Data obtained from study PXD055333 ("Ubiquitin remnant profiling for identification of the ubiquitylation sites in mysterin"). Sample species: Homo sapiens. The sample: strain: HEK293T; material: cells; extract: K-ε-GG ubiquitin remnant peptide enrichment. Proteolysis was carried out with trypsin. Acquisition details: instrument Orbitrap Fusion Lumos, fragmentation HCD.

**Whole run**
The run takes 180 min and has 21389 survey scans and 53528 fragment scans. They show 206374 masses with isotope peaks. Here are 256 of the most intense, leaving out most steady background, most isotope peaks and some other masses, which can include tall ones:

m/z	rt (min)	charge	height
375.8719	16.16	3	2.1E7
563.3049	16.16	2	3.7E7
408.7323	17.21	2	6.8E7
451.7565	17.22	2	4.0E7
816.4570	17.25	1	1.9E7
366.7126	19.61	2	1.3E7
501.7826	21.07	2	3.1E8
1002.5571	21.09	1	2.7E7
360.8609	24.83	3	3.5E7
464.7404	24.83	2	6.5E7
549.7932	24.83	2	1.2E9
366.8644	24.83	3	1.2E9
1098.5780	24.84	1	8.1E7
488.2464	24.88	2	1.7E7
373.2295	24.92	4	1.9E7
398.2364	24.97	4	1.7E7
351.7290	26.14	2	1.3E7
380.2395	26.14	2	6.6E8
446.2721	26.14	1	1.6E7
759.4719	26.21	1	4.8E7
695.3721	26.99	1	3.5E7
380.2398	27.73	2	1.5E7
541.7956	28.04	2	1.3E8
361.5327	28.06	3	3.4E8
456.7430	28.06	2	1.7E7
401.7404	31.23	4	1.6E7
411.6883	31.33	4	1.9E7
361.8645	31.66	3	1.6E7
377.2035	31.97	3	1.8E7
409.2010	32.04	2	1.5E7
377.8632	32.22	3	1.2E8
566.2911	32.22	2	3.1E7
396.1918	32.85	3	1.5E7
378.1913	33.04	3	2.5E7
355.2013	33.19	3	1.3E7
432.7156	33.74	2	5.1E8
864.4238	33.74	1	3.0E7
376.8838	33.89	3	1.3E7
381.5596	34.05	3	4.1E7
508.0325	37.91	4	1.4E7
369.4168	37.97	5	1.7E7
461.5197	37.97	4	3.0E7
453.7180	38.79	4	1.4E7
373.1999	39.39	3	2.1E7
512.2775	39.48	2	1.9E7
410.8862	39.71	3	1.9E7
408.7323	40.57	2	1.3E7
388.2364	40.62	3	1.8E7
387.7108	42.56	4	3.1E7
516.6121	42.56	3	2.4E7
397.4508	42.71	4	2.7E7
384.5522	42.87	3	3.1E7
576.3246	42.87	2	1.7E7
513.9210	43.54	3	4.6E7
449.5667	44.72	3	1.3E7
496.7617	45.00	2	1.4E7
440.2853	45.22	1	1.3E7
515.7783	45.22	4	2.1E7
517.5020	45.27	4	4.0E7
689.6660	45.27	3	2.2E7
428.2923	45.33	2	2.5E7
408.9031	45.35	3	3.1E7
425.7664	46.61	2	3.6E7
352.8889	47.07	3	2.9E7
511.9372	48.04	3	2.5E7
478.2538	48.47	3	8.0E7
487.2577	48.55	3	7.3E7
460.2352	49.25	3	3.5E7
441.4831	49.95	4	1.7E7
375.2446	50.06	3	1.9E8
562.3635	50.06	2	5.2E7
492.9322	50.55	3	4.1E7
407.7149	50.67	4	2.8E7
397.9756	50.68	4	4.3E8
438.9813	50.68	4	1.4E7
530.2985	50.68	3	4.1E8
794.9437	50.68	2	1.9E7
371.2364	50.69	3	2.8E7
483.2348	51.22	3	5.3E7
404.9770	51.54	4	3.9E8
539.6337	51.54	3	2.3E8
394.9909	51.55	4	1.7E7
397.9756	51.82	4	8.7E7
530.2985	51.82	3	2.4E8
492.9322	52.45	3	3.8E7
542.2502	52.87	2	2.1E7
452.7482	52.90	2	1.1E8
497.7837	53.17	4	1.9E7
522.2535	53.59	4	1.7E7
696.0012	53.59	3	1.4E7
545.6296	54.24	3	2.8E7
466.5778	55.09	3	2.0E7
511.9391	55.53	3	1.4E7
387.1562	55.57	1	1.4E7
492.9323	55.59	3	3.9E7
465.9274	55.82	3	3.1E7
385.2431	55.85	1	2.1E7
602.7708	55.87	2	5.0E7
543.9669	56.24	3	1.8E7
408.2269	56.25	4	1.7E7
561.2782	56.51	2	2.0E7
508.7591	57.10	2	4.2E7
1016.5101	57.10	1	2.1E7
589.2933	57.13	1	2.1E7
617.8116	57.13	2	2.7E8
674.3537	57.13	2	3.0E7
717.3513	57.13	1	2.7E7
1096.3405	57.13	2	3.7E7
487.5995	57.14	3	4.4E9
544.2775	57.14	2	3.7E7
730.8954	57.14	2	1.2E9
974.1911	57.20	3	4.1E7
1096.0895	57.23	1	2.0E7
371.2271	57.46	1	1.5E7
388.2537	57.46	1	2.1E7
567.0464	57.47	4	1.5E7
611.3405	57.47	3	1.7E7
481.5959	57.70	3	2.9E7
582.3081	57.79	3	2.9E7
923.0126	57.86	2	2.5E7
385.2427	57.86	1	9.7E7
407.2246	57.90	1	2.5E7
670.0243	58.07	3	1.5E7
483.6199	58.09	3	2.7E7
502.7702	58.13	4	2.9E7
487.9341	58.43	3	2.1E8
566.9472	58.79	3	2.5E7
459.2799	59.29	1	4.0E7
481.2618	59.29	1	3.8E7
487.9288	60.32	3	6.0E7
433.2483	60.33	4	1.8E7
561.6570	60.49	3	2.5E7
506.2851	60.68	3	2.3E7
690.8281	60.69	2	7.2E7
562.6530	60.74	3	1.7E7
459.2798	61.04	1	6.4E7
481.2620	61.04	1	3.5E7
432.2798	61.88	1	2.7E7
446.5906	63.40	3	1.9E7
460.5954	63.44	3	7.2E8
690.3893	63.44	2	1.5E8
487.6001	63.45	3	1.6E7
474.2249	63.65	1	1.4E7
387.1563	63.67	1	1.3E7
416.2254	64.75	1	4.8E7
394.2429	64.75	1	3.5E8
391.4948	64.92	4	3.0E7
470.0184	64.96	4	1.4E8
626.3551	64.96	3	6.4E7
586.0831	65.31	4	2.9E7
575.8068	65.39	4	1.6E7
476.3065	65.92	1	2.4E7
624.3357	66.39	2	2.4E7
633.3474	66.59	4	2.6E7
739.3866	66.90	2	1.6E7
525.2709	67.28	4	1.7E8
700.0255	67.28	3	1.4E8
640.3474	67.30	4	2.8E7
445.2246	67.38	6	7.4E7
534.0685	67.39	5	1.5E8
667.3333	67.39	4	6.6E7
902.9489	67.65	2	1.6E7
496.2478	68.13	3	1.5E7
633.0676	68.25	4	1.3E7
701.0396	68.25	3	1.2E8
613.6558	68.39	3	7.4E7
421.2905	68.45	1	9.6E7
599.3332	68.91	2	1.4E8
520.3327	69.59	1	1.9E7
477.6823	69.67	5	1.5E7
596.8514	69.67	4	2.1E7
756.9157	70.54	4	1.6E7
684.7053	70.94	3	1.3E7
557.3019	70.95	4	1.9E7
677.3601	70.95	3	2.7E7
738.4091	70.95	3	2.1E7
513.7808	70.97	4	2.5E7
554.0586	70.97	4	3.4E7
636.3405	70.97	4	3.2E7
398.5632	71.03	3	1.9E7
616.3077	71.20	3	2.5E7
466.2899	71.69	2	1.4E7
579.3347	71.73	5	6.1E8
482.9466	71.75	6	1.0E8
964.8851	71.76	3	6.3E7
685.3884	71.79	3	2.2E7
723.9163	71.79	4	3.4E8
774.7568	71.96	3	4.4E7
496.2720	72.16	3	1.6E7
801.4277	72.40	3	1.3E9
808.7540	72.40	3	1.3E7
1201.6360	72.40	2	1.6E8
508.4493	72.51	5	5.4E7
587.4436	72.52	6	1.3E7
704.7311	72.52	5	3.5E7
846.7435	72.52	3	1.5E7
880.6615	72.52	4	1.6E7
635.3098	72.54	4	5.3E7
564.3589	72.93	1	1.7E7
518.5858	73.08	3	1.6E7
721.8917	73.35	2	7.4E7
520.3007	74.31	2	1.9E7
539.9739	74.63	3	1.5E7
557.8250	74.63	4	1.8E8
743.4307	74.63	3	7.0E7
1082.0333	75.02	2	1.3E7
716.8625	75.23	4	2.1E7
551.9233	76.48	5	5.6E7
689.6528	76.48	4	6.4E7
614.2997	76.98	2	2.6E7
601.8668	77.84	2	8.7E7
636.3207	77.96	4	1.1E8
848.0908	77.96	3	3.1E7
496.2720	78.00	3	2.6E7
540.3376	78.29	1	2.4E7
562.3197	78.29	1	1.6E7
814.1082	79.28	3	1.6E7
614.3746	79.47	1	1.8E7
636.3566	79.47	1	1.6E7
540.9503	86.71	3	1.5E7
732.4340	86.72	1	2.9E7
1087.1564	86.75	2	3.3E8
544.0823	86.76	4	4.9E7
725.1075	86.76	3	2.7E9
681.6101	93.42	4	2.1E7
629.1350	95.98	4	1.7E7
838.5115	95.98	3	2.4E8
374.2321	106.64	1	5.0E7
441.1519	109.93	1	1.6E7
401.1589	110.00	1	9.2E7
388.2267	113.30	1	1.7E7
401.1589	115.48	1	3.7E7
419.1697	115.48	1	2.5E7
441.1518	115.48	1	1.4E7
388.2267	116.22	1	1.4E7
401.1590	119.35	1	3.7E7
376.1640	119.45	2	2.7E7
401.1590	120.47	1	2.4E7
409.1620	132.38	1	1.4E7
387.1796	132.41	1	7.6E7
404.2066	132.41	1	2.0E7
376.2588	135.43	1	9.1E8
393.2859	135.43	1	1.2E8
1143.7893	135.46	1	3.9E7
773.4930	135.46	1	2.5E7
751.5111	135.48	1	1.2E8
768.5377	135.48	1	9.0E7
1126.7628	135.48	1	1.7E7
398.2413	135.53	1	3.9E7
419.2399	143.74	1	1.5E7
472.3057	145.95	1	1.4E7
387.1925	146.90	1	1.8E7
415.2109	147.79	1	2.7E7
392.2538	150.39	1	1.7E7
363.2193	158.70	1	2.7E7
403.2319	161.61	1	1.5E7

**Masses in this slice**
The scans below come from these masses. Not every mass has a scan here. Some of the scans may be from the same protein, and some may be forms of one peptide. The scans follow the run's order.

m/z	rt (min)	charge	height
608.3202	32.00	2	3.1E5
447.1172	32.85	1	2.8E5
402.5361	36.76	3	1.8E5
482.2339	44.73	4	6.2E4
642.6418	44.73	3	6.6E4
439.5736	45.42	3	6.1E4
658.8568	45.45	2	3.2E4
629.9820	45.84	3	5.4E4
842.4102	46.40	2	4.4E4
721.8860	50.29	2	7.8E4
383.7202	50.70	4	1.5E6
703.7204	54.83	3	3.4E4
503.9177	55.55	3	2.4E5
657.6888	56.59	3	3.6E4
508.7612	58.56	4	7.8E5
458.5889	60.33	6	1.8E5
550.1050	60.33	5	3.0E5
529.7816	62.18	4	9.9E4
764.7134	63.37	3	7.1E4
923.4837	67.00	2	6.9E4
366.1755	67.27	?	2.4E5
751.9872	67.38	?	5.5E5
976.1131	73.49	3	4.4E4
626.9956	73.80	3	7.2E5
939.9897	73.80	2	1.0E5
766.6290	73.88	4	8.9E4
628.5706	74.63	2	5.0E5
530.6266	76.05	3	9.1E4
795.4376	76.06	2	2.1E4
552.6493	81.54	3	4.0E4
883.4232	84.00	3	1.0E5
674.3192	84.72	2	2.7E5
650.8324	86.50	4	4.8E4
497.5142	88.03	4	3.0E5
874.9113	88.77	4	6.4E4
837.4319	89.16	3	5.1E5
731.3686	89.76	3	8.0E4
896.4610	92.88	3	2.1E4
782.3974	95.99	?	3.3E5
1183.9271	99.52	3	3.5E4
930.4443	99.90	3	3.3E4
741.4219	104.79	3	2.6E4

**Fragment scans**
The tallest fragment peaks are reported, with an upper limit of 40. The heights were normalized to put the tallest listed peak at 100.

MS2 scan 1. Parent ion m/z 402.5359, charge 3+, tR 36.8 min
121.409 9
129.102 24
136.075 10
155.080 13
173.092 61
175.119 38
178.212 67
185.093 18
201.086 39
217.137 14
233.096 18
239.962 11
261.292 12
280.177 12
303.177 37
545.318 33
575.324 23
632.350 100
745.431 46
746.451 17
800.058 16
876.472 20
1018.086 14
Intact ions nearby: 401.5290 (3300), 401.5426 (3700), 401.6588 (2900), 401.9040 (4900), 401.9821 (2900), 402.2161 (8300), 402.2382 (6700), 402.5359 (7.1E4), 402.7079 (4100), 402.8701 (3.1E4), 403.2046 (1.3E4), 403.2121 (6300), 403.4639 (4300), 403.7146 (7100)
Rank 1: AEEMLSK[+114.0429]QR
Assignment confidence: confident
Assigned peaks: a2 (173.092) | y1 (175.119) | b2 (201.086) | y2 (303.177) | y3 (545.318) | y4 (632.350) | y5 (745.431) | y6 (876.472)

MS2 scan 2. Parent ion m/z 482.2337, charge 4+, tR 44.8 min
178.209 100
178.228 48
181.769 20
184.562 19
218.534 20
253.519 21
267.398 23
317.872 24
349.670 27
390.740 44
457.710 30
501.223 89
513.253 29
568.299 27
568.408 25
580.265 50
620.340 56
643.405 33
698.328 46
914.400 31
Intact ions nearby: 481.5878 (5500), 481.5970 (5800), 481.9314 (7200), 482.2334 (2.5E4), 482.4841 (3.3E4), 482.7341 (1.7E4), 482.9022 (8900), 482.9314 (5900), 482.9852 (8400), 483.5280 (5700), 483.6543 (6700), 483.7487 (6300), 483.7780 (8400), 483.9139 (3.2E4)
Rank 1: K[+114.0429]YTLFSASSEGQNHSR
Assignment confidence: fairly confident
Assigned peaks: y6 2+ (349.670) | y8 2+ (457.710) | y9 2+ (501.223) | y4 (513.253) | y11 2+ (580.265) | b4 (620.340) | y6 (698.328) | y8 (914.400)

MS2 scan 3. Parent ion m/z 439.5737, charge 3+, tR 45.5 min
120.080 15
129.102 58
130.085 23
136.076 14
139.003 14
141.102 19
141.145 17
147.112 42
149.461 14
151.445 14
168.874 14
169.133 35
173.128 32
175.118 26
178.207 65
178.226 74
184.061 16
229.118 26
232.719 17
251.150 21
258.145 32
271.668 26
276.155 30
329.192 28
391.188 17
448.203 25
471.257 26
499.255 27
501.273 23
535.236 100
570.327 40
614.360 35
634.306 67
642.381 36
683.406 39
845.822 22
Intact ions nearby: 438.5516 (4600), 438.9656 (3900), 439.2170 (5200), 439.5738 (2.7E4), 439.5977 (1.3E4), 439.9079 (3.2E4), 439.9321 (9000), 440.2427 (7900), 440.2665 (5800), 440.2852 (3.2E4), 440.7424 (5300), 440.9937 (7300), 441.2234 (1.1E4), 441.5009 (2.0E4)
Rank 1: VK[+114.0429]DLIVSGDEK
Assignment confidence: confident
Assigned peaks: y1-H2O (129.102) | y1-NH3 (130.085) | y1 (147.112) | y2-H2O (258.145) | y2 (276.155) | y3 (391.188) | y4 (448.203) | internal K[+114.0429]DL (471.257) | y5 (535.236) | b4 (570.327) | y6 (634.306) | b5 (683.406)

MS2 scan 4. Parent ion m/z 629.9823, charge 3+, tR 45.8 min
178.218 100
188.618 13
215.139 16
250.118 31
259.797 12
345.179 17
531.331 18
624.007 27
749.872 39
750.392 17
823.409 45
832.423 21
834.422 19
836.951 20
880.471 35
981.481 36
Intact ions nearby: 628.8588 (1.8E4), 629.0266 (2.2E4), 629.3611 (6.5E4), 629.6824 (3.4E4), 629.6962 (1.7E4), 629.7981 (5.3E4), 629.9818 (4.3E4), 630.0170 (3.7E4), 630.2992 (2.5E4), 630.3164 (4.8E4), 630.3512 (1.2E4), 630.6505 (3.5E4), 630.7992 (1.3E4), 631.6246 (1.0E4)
Rank 1: ELFSEK[+114.0429]HASLQNSQR
Assignment confidence: tentative
Assigned peaks: a2 (215.139) | b12 2+ (749.872) | y13 2+ (823.409) | y7 (832.423)

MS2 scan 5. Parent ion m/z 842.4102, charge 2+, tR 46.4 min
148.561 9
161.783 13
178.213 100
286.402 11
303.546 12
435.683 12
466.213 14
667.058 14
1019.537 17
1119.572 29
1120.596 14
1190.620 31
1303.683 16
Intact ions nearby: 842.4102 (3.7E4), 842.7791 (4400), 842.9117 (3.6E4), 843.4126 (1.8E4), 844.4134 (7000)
Rank 1: GC[+57.0215]YLATGSK[+114.0429]DQTIR
Assignment confidence: tentative
Assigned peaks: y9 (1119.572) | y10 (1190.620) | y11 (1303.683)

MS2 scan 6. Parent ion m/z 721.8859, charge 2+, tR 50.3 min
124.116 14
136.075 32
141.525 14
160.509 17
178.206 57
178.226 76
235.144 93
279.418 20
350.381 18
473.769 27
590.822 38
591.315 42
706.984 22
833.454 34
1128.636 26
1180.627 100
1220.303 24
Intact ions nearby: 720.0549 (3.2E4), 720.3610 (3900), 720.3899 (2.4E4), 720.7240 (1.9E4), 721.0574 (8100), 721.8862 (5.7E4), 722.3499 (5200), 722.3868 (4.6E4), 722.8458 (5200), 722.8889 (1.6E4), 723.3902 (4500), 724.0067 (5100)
Rank 1: YVSFLK[+114.0429]QTSGAK
Assignment confidence: leaning
Alternatives: YVSFLKQTSGAK[+114.0429] (doubtful)
Assigned peaks, taking the likeliest candidate: Imm-Y (136.075) | a2 (235.144) | y8 2+ (473.769) | y10 2+ (590.822) | y6 (591.315) | y7 (833.454) | y10 (1180.627)

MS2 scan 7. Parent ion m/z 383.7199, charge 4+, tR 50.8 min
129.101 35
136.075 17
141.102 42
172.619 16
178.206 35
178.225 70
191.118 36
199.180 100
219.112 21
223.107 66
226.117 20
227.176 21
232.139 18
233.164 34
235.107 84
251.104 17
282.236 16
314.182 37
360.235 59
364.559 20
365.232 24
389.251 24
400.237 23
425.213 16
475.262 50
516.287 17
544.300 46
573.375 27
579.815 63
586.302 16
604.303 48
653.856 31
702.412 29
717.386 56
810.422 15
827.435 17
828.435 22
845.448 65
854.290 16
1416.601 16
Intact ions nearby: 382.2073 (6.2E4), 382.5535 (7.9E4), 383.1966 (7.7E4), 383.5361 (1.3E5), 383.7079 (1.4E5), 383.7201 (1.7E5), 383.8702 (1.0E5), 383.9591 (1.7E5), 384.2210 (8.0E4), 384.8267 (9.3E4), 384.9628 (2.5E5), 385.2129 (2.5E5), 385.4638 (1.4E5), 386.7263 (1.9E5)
Rank 1: LIFAK[+114.0429]IQDSLGGR
Assignment confidence: confident
Assigned peaks: a2 (199.180) | b2 (227.176) | y2 (232.139) | y9 2+ (544.300) | y10 2+ (579.815) | y6-H2O (586.302) | y6 (604.303) | y8-H2O (827.435) | y8 (845.448)

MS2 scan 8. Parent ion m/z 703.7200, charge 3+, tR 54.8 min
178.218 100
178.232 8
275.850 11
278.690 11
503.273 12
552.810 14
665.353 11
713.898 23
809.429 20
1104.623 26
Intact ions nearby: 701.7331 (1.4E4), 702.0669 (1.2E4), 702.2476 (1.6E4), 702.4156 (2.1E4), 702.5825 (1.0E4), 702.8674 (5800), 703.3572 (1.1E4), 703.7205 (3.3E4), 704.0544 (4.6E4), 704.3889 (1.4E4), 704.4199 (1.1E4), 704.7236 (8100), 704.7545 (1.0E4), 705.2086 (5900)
Rank 1: SPLLAGGSPPQPVVPAHK[+114.0429]DK
Assignment confidence: tentative
Assigned peaks: y9 2+ (552.810) | b8-H2O (665.353) | y12 2+ (713.898) | y6 (809.429) | y9 (1104.623)

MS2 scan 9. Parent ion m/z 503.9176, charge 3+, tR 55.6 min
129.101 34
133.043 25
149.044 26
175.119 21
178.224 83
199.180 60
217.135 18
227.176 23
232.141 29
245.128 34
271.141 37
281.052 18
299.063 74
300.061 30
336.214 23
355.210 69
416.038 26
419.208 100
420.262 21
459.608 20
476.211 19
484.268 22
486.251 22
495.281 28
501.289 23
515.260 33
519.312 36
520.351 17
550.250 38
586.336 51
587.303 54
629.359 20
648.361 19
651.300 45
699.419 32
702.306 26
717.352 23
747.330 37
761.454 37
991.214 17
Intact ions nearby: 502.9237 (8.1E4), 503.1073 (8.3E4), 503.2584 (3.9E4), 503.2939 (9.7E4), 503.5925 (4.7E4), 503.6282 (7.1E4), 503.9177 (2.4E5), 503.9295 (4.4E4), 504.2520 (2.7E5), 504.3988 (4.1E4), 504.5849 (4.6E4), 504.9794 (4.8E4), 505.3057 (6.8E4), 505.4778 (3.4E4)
Rank 1: VK[+114.0429]PFIC[+57.0215]TMPM[+15.9949]R
Assignment confidence: confident
Assigned peaks: Imm-C(cam) (133.043) | y1 (175.119) | y3-CH4SO (355.210) | y3 (419.208) | y4-CH4SO (486.251) | y4 (550.250) | b4 (586.336) | y5-CH4SO (587.303) | y5 (651.300) | b5 (699.419) | y6-CH4SO (747.330)

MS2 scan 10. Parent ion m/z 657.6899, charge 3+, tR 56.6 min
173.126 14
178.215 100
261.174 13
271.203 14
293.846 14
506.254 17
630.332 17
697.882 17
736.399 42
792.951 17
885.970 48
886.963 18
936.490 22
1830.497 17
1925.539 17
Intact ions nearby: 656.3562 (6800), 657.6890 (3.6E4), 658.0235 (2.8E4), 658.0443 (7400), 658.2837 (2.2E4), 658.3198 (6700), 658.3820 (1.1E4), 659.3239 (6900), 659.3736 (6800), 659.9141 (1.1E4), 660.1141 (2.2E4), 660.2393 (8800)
Rank 1: VTDAIVLLDREQGGK[+114.0429]DK
Assignment confidence: tentative
Alternatives: VTDAIVLLDREQGGKDK[+114.0429] (doubtful)
Assigned peaks, taking the likeliest candidate: a2 (173.126) | y10 2+ (630.332) | y12 2+ (736.399) | y13 2+ (792.951) | y15 2+ (885.970) | y16 2+ (936.490)

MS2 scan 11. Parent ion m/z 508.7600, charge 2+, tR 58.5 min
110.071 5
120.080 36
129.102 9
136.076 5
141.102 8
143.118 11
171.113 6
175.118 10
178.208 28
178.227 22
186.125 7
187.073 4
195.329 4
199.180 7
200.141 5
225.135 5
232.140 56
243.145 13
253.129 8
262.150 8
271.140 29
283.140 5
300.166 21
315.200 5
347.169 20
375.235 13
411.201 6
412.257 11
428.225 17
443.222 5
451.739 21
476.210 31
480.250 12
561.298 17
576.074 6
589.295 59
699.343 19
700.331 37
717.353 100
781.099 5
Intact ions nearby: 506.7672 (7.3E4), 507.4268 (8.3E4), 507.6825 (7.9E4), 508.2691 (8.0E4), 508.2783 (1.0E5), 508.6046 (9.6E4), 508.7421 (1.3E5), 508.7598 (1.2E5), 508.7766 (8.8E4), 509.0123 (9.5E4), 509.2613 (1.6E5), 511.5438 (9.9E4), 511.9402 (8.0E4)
Rank 1: no peptide assigned

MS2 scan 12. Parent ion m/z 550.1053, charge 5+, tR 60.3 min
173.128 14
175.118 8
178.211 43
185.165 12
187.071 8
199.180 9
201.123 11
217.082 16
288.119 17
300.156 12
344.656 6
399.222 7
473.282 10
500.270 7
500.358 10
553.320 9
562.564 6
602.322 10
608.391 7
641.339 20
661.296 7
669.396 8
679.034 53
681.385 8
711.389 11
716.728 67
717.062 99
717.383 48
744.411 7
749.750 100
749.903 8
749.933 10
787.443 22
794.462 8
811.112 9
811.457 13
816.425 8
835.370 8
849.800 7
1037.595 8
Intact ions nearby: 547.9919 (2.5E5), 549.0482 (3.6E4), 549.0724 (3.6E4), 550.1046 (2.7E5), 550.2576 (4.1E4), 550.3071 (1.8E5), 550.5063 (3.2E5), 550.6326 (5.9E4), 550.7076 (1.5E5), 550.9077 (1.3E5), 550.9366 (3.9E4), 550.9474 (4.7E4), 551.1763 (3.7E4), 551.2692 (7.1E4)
Rank 1: VTDAIVLLDREQGGK[+114.0429]DKLQAHGIR
Assignment confidence: leaning
Alternatives: VTDAIVLLDREQGGKDK[+114.0429]LQAHGIR (doubtful)
Assigned peaks, taking the likeliest candidate: a2 (173.128) | y1 (175.118) | internal DA (187.071) | b2 (201.123) | internal TD (217.082) | internal TDA (288.119) | internal DAI (300.156) | internal DAIV (399.222) | b5 (500.270) | y5 (553.320) | y16 3+ (641.339) | y17 3+ (679.034) | y6 (681.385) | y18 3+ (716.728) | y18 3+ isotope (717.062) | y19 3+ (749.750) | y20 3+ (787.443) | y7 (794.462) | y21 3+ (811.112) | y9 (1037.595)

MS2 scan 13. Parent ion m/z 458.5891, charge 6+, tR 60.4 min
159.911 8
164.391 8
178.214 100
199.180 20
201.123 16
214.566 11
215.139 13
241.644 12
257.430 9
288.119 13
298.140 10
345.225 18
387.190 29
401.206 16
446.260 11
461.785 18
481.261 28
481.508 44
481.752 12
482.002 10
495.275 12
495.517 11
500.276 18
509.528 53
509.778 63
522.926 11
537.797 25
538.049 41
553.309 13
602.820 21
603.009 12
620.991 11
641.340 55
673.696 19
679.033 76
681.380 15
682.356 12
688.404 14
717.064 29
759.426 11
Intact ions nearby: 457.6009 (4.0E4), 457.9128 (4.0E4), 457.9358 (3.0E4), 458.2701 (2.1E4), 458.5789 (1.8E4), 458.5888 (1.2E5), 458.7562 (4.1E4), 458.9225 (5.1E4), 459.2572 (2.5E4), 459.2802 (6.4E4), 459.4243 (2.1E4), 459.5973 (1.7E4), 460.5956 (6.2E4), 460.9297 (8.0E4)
Rank 1: VTDAIVLLDREQGGK[+114.0429]DKLQAHGIR
Assignment confidence: leaning
Alternatives: VTDAIVLLDREQGGKDK[+114.0429]LQAHGIR (doubtful)
Assigned peaks, taking the likeliest candidate: b2 (201.123) | y4 2+ (241.644) | internal TDA (288.119) | b3-H2O (298.140) | y3 (345.225) | b4 (387.190) | internal TDAI (401.206) | y11 3+ (446.260) | y8 2+ (461.785) | b5 (500.276) | y16 3+ (641.340) | y17 3+ (679.033) | y6 (681.380)

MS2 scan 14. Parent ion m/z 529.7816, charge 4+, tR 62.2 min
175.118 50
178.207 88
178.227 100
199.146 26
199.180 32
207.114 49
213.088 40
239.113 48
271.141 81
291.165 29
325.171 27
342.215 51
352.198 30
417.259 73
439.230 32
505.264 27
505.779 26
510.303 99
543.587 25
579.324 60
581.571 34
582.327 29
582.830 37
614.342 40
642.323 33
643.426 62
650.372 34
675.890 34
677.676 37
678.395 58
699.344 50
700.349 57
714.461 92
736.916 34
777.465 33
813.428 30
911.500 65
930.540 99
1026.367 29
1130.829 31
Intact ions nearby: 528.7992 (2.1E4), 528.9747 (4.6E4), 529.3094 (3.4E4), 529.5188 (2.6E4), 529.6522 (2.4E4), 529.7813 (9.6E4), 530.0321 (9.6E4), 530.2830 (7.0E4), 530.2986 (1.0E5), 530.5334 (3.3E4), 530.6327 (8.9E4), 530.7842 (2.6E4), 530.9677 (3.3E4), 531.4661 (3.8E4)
Rank 1: VK[+114.0429]PAPDETSFSEALLK[+114.0429]R
Assignment confidence: fairly confident
Assigned peaks: y1 (175.118) | b2 (342.215) | y2 (417.259) | b4 (510.303) | y9 2+ (582.830) | y4 (643.426) | y5 (714.461) | y7 (930.540)

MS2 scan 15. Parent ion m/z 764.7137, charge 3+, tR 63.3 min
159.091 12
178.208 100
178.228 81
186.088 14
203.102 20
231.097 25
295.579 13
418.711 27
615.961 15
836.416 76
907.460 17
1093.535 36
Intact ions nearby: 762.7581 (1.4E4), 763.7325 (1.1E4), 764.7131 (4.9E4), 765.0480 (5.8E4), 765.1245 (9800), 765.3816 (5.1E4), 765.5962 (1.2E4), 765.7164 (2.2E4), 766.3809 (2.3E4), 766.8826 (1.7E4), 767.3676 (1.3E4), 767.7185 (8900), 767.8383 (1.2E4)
Rank 1: TELSGNK[+114.0429]AGQVWAPEGSTAFK
Assignment confidence: tentative
Assigned peaks: Imm-W (159.091) | internal GQ (186.088) | a2 (203.102) | b2 (231.097) | y8 2+ (418.711) | y8 (836.416) | y9 (907.460) | y10 (1093.535)

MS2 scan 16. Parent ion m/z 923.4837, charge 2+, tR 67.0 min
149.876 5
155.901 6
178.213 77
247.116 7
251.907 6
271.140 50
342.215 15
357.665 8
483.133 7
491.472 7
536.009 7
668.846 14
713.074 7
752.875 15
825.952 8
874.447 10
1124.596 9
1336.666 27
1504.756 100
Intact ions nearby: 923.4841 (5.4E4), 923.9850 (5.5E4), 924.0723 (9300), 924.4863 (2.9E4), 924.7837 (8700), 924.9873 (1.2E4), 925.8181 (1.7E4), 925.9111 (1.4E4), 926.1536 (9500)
Rank 1: VK[+114.0429]PAPDETSFSEALLK
Assignment confidence: tentative
Assigned peaks: b2 (342.215) | y12 2+ (668.846) | y14 2+ (752.875) | y10 (1124.596) | y12 (1336.666) | y14 (1504.756)

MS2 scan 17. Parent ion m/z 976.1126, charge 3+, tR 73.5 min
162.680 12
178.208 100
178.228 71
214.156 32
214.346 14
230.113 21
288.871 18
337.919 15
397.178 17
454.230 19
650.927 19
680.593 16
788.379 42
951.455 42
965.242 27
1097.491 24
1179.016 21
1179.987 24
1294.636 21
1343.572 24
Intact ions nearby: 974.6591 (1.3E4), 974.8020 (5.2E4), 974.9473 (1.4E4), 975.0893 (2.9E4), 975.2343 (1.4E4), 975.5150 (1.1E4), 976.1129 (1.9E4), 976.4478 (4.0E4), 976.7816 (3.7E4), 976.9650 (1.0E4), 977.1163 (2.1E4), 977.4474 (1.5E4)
Rank 1: QITQVYGFYDEC[+57.0215]QTK[+114.0429]YGNANAWR
Assignment confidence: tentative
Assigned peaks: a2 (214.156) | b4-NH3 (454.230) | y7 (788.379) | y8 (951.455) | y17 2+ (1097.491) | y18 2+ (1179.016) | y10 (1294.636)

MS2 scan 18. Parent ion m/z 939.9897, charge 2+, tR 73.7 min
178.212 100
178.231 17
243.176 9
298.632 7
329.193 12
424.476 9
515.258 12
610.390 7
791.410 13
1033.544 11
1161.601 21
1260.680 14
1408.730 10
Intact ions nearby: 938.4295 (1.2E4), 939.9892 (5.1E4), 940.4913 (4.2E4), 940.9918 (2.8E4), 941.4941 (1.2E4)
Rank 1: VVGSEFVQK[+114.0429]YLGEGPR
Assignment confidence: fairly confident
Assigned peaks: y3 (329.193) | y5 (515.258) | y7 (791.410) | y8 (1033.544) | y9 (1161.601) | y10 (1260.680)

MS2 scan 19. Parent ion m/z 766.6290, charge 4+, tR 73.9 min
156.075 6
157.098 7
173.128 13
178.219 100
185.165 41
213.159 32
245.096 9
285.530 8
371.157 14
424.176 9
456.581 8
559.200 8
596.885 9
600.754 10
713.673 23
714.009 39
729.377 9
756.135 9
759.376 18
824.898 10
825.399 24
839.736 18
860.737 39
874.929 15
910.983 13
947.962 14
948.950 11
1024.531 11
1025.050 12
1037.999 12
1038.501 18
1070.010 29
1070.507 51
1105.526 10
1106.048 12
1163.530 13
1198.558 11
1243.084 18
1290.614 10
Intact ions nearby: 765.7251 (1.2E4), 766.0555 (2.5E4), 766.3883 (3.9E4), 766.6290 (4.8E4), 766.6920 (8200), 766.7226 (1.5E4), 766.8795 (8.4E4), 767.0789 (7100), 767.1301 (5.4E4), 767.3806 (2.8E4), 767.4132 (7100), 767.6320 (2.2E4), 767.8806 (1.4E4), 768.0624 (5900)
Rank 1: VIISAPSADAPM[+15.9949]FVMGVNHEK[+114.0429]YDNSLK
Assignment confidence: tentative
Alternatives: VIISAPSADAPM[+15.9949]FVMGVNHEKYDNSLK[+114.0429] (doubtful)
Assigned peaks, taking the likeliest candidate: a2 (185.165) | b2 (213.159) | internal PSAD (371.157) | y17 3+ (713.673) | y17 3+ isotope (714.009) | y12 2+ (759.376) | y13 2+ (824.898) | y22 3+ (860.737) | y15 2+ (947.962) | y17 2+ (1070.010) | y17 2+ isotope (1070.507) | y18 2+ (1105.526) | y20 2+ (1198.558) | y22 2+ (1290.614)

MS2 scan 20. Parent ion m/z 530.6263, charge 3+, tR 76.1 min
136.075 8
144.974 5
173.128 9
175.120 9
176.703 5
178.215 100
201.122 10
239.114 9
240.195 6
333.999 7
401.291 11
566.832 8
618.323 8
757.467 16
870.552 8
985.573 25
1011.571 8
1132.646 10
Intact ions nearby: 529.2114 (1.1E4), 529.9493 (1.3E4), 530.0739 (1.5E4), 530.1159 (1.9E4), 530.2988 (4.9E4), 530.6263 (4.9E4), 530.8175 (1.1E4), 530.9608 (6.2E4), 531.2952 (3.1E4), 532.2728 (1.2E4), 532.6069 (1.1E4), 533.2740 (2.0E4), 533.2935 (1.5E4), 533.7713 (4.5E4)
Rank 1: LSGEAFDINK[+114.0429]LIR
Assignment confidence: confident
Assigned peaks: a2 (173.128) | y1 (175.120) | b2 (201.122) | y3 (401.291) | y8 2+ (566.832) | y5 (757.467) | y6 (870.552) | y7 (985.573) | y8 (1132.646)

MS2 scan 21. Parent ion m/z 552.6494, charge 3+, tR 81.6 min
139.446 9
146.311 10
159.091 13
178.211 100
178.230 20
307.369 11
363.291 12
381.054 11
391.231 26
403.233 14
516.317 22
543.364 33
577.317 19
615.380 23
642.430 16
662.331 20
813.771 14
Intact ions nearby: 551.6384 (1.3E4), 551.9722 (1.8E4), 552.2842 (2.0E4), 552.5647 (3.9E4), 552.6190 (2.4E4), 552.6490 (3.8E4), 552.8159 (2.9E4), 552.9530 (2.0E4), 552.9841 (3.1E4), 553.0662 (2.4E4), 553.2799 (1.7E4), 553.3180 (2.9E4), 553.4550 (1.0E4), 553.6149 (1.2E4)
Rank 1: EGLK[+114.0429]VTDAIVLLDR
Assignment confidence: tentative
Assigned peaks: y3 (403.233) | y4 (516.317) | y5 (615.380)

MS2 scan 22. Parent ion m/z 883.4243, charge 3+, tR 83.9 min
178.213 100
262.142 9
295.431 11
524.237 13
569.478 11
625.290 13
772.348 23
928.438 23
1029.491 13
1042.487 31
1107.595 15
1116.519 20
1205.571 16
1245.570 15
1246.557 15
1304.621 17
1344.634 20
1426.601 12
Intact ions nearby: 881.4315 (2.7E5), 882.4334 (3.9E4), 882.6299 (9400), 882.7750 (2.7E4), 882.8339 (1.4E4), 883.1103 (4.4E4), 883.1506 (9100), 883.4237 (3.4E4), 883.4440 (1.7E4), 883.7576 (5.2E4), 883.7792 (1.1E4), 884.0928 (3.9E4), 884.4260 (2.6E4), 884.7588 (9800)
Rank 1: IK[+114.0429]WGDAGAEYVVESTGVFTTM[+15.9949]EK
Assignment confidence: fairly confident
Assigned peaks: y4 (524.237) | y5 (625.290) | y6 (772.348) | y8 (928.438) | y9 (1029.491) | b9 (1042.487) | y10 (1116.519) | b10 (1205.571) | y11 (1245.570) | b11 (1304.621) | y12 (1344.634)

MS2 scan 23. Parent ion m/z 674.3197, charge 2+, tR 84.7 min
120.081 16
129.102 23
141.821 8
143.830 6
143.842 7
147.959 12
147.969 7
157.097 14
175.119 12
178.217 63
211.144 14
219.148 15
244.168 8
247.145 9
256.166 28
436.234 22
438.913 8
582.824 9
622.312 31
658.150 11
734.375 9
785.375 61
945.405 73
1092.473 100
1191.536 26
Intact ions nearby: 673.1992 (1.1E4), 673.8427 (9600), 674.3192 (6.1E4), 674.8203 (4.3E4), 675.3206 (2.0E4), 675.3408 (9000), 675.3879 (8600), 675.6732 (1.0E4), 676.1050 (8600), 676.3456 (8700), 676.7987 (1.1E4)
Rank 1: GVVFC[+57.0215]YWFNR
Assignment confidence: confident
Assigned peaks: Imm-F (120.081) | a2 (129.102) | b2 (157.097) | y1 (175.119) | internal VF-CO (219.148) | internal VF (247.145) | b3 (256.166) | y3 (436.234) | y4 (622.312) | y5 (785.375) | y6 (945.405) | y7 (1092.473) | y8 (1191.536)

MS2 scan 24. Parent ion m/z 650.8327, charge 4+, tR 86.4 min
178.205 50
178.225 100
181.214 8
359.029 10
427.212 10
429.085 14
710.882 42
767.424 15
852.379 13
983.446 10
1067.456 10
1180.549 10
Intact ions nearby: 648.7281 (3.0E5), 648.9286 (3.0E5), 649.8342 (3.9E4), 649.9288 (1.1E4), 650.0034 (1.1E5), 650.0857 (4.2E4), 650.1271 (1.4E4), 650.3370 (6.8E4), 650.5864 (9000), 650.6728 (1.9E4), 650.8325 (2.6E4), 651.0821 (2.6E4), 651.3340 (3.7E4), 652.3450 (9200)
Rank 1: GK[+114.0429]EFEFSQLPLKVEFLEC[+57.0215]SAK
Assignment confidence: tentative
Assigned peaks: y12 2+ (710.882) | y13 2+ (767.424) | b6 (852.379) | y8 (983.446) | b9 (1180.549)

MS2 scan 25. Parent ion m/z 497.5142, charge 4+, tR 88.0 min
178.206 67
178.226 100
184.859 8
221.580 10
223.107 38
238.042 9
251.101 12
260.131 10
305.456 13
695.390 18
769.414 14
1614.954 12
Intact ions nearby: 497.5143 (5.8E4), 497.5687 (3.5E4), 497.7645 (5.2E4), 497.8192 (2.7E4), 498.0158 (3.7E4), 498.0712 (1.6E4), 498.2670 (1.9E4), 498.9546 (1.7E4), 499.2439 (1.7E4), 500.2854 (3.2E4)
Rank 1: SYAYLLLHAWPAAFHAR
Assignment confidence: tentative
Assigned peaks: a2 (223.107) | b2 (251.101) | y12 2+ (695.390) | y7 (769.414)

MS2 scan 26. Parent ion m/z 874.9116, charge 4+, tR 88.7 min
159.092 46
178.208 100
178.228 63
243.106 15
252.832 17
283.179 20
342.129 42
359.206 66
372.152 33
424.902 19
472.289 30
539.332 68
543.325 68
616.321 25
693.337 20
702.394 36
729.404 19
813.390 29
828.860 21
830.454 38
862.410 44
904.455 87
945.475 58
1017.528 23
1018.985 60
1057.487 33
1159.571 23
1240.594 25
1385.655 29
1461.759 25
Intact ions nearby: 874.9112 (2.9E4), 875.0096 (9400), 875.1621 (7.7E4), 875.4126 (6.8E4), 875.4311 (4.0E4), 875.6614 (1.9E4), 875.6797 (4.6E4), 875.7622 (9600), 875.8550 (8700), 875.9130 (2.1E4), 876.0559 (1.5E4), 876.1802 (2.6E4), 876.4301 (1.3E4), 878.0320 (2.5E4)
Rank 1: NQEIPHK[+114.0429]GAFC[+57.0215]DLVWSDPEDVDTWAISPR
Assignment confidence: fairly confident
Assigned peaks: Imm-W (159.092) | b2 (243.106) | internal DPE (342.129) | y3 (359.206) | b3 (372.152) | y4 (472.289) | y5 (543.325) | y12 2+ (693.337) | y6 (729.404) | y7 (830.454) | b14 2+ (862.410) | y8 (945.475) | y10 (1159.571) | y12 (1385.655)

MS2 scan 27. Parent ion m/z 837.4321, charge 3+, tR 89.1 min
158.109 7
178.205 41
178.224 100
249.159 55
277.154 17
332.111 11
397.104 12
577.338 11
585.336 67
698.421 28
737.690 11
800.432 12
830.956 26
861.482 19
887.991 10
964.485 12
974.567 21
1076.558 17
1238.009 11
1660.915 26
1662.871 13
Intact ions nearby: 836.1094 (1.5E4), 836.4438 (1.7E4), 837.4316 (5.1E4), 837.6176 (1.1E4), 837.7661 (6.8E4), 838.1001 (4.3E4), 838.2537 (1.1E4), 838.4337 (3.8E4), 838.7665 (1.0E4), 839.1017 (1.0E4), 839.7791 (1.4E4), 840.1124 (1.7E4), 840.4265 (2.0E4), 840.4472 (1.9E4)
Rank 1: LYSEDELPAEFK[+114.0429]LYLPVQNK
Assignment confidence: fairly confident
Assigned peaks: a2 (249.159) | b2 (277.154) | internal SED (332.111) | y5 (585.336) | y6 (698.421) | internal PAEFK[+114.0429]L (800.432) | y13 2+ (830.956) | y7 (861.482) | y8 (974.567) | y13 (1660.915)

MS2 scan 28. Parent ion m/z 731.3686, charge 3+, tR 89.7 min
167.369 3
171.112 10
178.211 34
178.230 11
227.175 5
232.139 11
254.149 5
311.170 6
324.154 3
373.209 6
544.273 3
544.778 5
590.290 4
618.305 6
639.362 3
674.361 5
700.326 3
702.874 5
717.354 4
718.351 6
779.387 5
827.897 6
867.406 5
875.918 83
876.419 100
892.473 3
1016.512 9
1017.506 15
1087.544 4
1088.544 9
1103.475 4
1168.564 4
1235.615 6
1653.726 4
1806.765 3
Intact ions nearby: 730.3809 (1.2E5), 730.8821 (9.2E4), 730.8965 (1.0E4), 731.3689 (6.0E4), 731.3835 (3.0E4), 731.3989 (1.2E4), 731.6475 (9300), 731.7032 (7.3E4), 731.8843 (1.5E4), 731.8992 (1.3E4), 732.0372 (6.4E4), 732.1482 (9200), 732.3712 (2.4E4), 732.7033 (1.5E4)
Rank 1: AVASLPPEQMFELMKQMK[+114.0429]
Assignment confidence: leaning
Alternatives: AVASLPPEQMFELMK[+114.0429]QMK (doubtful)
Assigned peaks, taking the likeliest candidate: b2 (171.112) | b4-H2O (311.170) | internal PPE (324.154) | y5 (779.387) | y13-NH3 2+ (867.406) | y13 2+ (875.918) | y13 2+ isotope (876.419) | y6 (892.473) | y8 (1168.564)

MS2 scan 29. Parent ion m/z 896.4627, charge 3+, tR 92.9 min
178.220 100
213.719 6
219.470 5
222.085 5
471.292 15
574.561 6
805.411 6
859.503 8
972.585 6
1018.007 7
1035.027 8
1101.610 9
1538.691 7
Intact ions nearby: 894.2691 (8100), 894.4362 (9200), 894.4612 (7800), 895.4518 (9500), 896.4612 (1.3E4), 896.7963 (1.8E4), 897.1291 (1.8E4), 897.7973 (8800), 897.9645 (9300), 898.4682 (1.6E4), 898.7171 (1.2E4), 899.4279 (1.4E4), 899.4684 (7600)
Rank 1: ADGK[+114.0429]IMALGNEDGSIEIFQIPNLK
Assignment confidence: tentative
Assigned peaks: y4 (471.292) | y7 (859.503) | y8 (972.585) | y9 (1101.610)

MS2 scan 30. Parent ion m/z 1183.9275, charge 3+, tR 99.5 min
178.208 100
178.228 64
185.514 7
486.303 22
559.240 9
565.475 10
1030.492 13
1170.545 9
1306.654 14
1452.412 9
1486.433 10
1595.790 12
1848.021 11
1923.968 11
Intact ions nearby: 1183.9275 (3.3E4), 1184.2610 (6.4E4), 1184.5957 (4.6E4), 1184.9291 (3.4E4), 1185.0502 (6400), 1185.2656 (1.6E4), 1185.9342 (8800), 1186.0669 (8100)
Rank 1: ITDNDIQSLVLEIEGTNVSTTYITC[+57.0215]PADPK[+114.0429]K
Assignment confidence: tentative
Assigned peaks: y3 (486.303) | b5 (559.240) | y8 (1030.492) | y10 (1306.654) | y13 (1595.790)

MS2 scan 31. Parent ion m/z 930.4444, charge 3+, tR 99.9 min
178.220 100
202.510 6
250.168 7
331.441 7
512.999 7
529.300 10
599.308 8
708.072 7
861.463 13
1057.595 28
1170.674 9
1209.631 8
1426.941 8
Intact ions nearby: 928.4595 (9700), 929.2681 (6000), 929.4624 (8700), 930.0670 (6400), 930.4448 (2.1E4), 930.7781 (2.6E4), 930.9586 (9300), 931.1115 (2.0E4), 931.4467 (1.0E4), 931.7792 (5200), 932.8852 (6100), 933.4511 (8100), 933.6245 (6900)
Rank 1: GMMDEEGNQFVAYFLPVEETLK[+114.0429]K
Assignment confidence: tentative
Assigned peaks: y8 2+ (529.300) | y6 (861.463) | y8 (1057.595) | y9 (1170.674)

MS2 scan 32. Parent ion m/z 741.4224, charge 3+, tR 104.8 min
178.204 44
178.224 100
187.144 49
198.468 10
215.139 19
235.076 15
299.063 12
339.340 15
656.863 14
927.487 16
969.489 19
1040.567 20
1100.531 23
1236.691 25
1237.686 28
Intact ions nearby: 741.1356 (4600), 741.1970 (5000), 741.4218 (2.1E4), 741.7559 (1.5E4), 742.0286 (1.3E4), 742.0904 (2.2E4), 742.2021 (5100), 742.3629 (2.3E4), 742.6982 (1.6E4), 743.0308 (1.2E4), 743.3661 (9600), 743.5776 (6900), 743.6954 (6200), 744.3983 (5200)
Rank 1: TILALMK[+114.0429]TPVLFDIYEIK
Assignment confidence: tentative
Assigned peaks: a2 (187.144) | b2 (215.139) | y7 (927.487) | y8 (1040.567) | y10 (1236.691) | y10 isotope (1237.686)

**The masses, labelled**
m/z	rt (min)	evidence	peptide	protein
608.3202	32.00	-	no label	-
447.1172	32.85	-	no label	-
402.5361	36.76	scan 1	AEEMLSK[+114.0429]QR	GRB2
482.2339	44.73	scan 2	K[+114.0429]YTLFSASSEGQNHSR	GEMIN5
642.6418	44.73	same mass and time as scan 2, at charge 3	K[+114.0429]YTLFSASSEGQNHSR	GEMIN5
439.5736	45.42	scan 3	VK[+114.0429]DLIVSGDEK	GEMIN5
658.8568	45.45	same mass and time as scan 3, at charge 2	VK[+114.0429]DLIVSGDEK	GEMIN5
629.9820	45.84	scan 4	ELFSEK[+114.0429]HASLQNSQR (uncertain)	GEMIN5, if the peptide is right
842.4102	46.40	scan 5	GC[+57.0215]YLATGSK[+114.0429]DQTIR (uncertain)	GEMIN5, if the peptide is right
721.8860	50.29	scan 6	YVSFLK[+114.0429]QTSGAK (site uncertain)	AKAP1
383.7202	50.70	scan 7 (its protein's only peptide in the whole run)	LIFAK[+114.0429]IQDSLGGR	ACSL5 (rests on one peptide)
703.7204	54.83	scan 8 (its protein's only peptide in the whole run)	SPLLAGGSPPQPVVPAHK[+114.0429]DK (uncertain)	NUP35, if the peptide is right (rests on one peptide)
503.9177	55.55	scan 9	VK[+114.0429]PFIC[+57.0215]TMPM[+15.9949]R	CFAP20
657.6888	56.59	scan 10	VTDAIVLLDREQGGK[+114.0429]DK (site uncertain)	UMPS
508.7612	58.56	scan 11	no label	-
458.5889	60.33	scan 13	VTDAIVLLDREQGGK[+114.0429]DKLQAHGIR (site uncertain)	UMPS
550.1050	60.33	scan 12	VTDAIVLLDREQGGK[+114.0429]DKLQAHGIR (site uncertain)	UMPS
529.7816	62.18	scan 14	VK[+114.0429]PAPDETSFSEALLK[+114.0429]R	ILF2
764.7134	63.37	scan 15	TELSGNK[+114.0429]AGQVWAPEGSTAFK (uncertain)	ALG9, if the peptide is right
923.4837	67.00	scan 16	VK[+114.0429]PAPDETSFSEALLK (uncertain)	ILF2, if the peptide is right
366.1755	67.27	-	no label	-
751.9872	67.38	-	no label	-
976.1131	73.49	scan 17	QITQVYGFYDEC[+57.0215]QTK[+114.0429]YGNANAWR (uncertain)	PPP6C, if the peptide is right
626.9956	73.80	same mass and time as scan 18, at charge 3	VVGSEFVQK[+114.0429]YLGEGPR	PSMC4
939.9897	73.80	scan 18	VVGSEFVQK[+114.0429]YLGEGPR	PSMC4
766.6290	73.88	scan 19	VIISAPSADAPM[+15.9949]FVMGVNHEK[+114.0429]YDNSLK (site uncertain)	GAPDH
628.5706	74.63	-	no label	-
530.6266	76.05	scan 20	LSGEAFDINK[+114.0429]LIR	GEMIN5
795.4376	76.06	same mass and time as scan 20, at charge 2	LSGEAFDINK[+114.0429]LIR	GEMIN5
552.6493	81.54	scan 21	EGLK[+114.0429]VTDAIVLLDR (uncertain)	UMPS, if the peptide is right
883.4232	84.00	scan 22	IK[+114.0429]WGDAGAEYVVESTGVFTTM[+15.9949]EK	GAPDH
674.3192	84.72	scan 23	GVVFC[+57.0215]YWFNR	GEMIN5
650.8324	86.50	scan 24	GK[+114.0429]EFEFSQLPLKVEFLEC[+57.0215]SAK (uncertain)	SRPRB, if the peptide is right
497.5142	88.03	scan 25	SYAYLLLHAWPAAFHAR (uncertain)	ALG9, if the peptide is right
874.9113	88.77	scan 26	NQEIPHK[+114.0429]GAFC[+57.0215]DLVWSDPEDVDTWAISPR	PPP6C
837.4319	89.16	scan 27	LYSEDELPAEFK[+114.0429]LYLPVQNK	CFAP20
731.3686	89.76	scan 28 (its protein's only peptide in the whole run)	AVASLPPEQMFELMKQMK[+114.0429] (site uncertain)	CSTF2 (or a close relative) (rests on one peptide)
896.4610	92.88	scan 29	ADGK[+114.0429]IMALGNEDGSIEIFQIPNLK (uncertain)	GEMIN5, if the peptide is right
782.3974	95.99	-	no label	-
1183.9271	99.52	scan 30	ITDNDIQSLVLEIEGTNVSTTYITC[+57.0215]PADPK[+114.0429]K (uncertain)	CFAP20, if the peptide is right
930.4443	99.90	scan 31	GMMDEEGNQFVAYFLPVEETLK[+114.0429]K (uncertain)	PAF1, if the peptide is right
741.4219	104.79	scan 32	TILALMK[+114.0429]TPVLFDIYEIK (uncertain)	ANXA11, if the peptide is right

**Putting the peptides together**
- Scans 2, 3, 20 and 23: 4 peptides of Gem-associated protein 5 (GEMIN5, Q8TEQ6). These scans cover residues 121-141, 320-335 and 515-527 of its 1508 residues. Scans 4, 5 and 29 may belong here too.
- Scans 9 and 27: 2 peptides of Cilia- and flagella-associated protein 20 (CFAP20, Q9Y6A4). These scans cover residues 114-124 and 171-190 of its 193 residues. Scan 30 may belong here too.
- Scans 10, 12 and 13: 2 peptides of Uridine 5'-monophosphate synthase (UMPS, P11172). These scans cover residues 146-169 of its 480 residues. Scan 21 may belong here too.
- Scans 19 and 22: 2 peptides of Glyceraldehyde-3-phosphate dehydrogenase (GAPDH, P04406). These scans cover residues 85-107 and 119-145 of its 335 residues.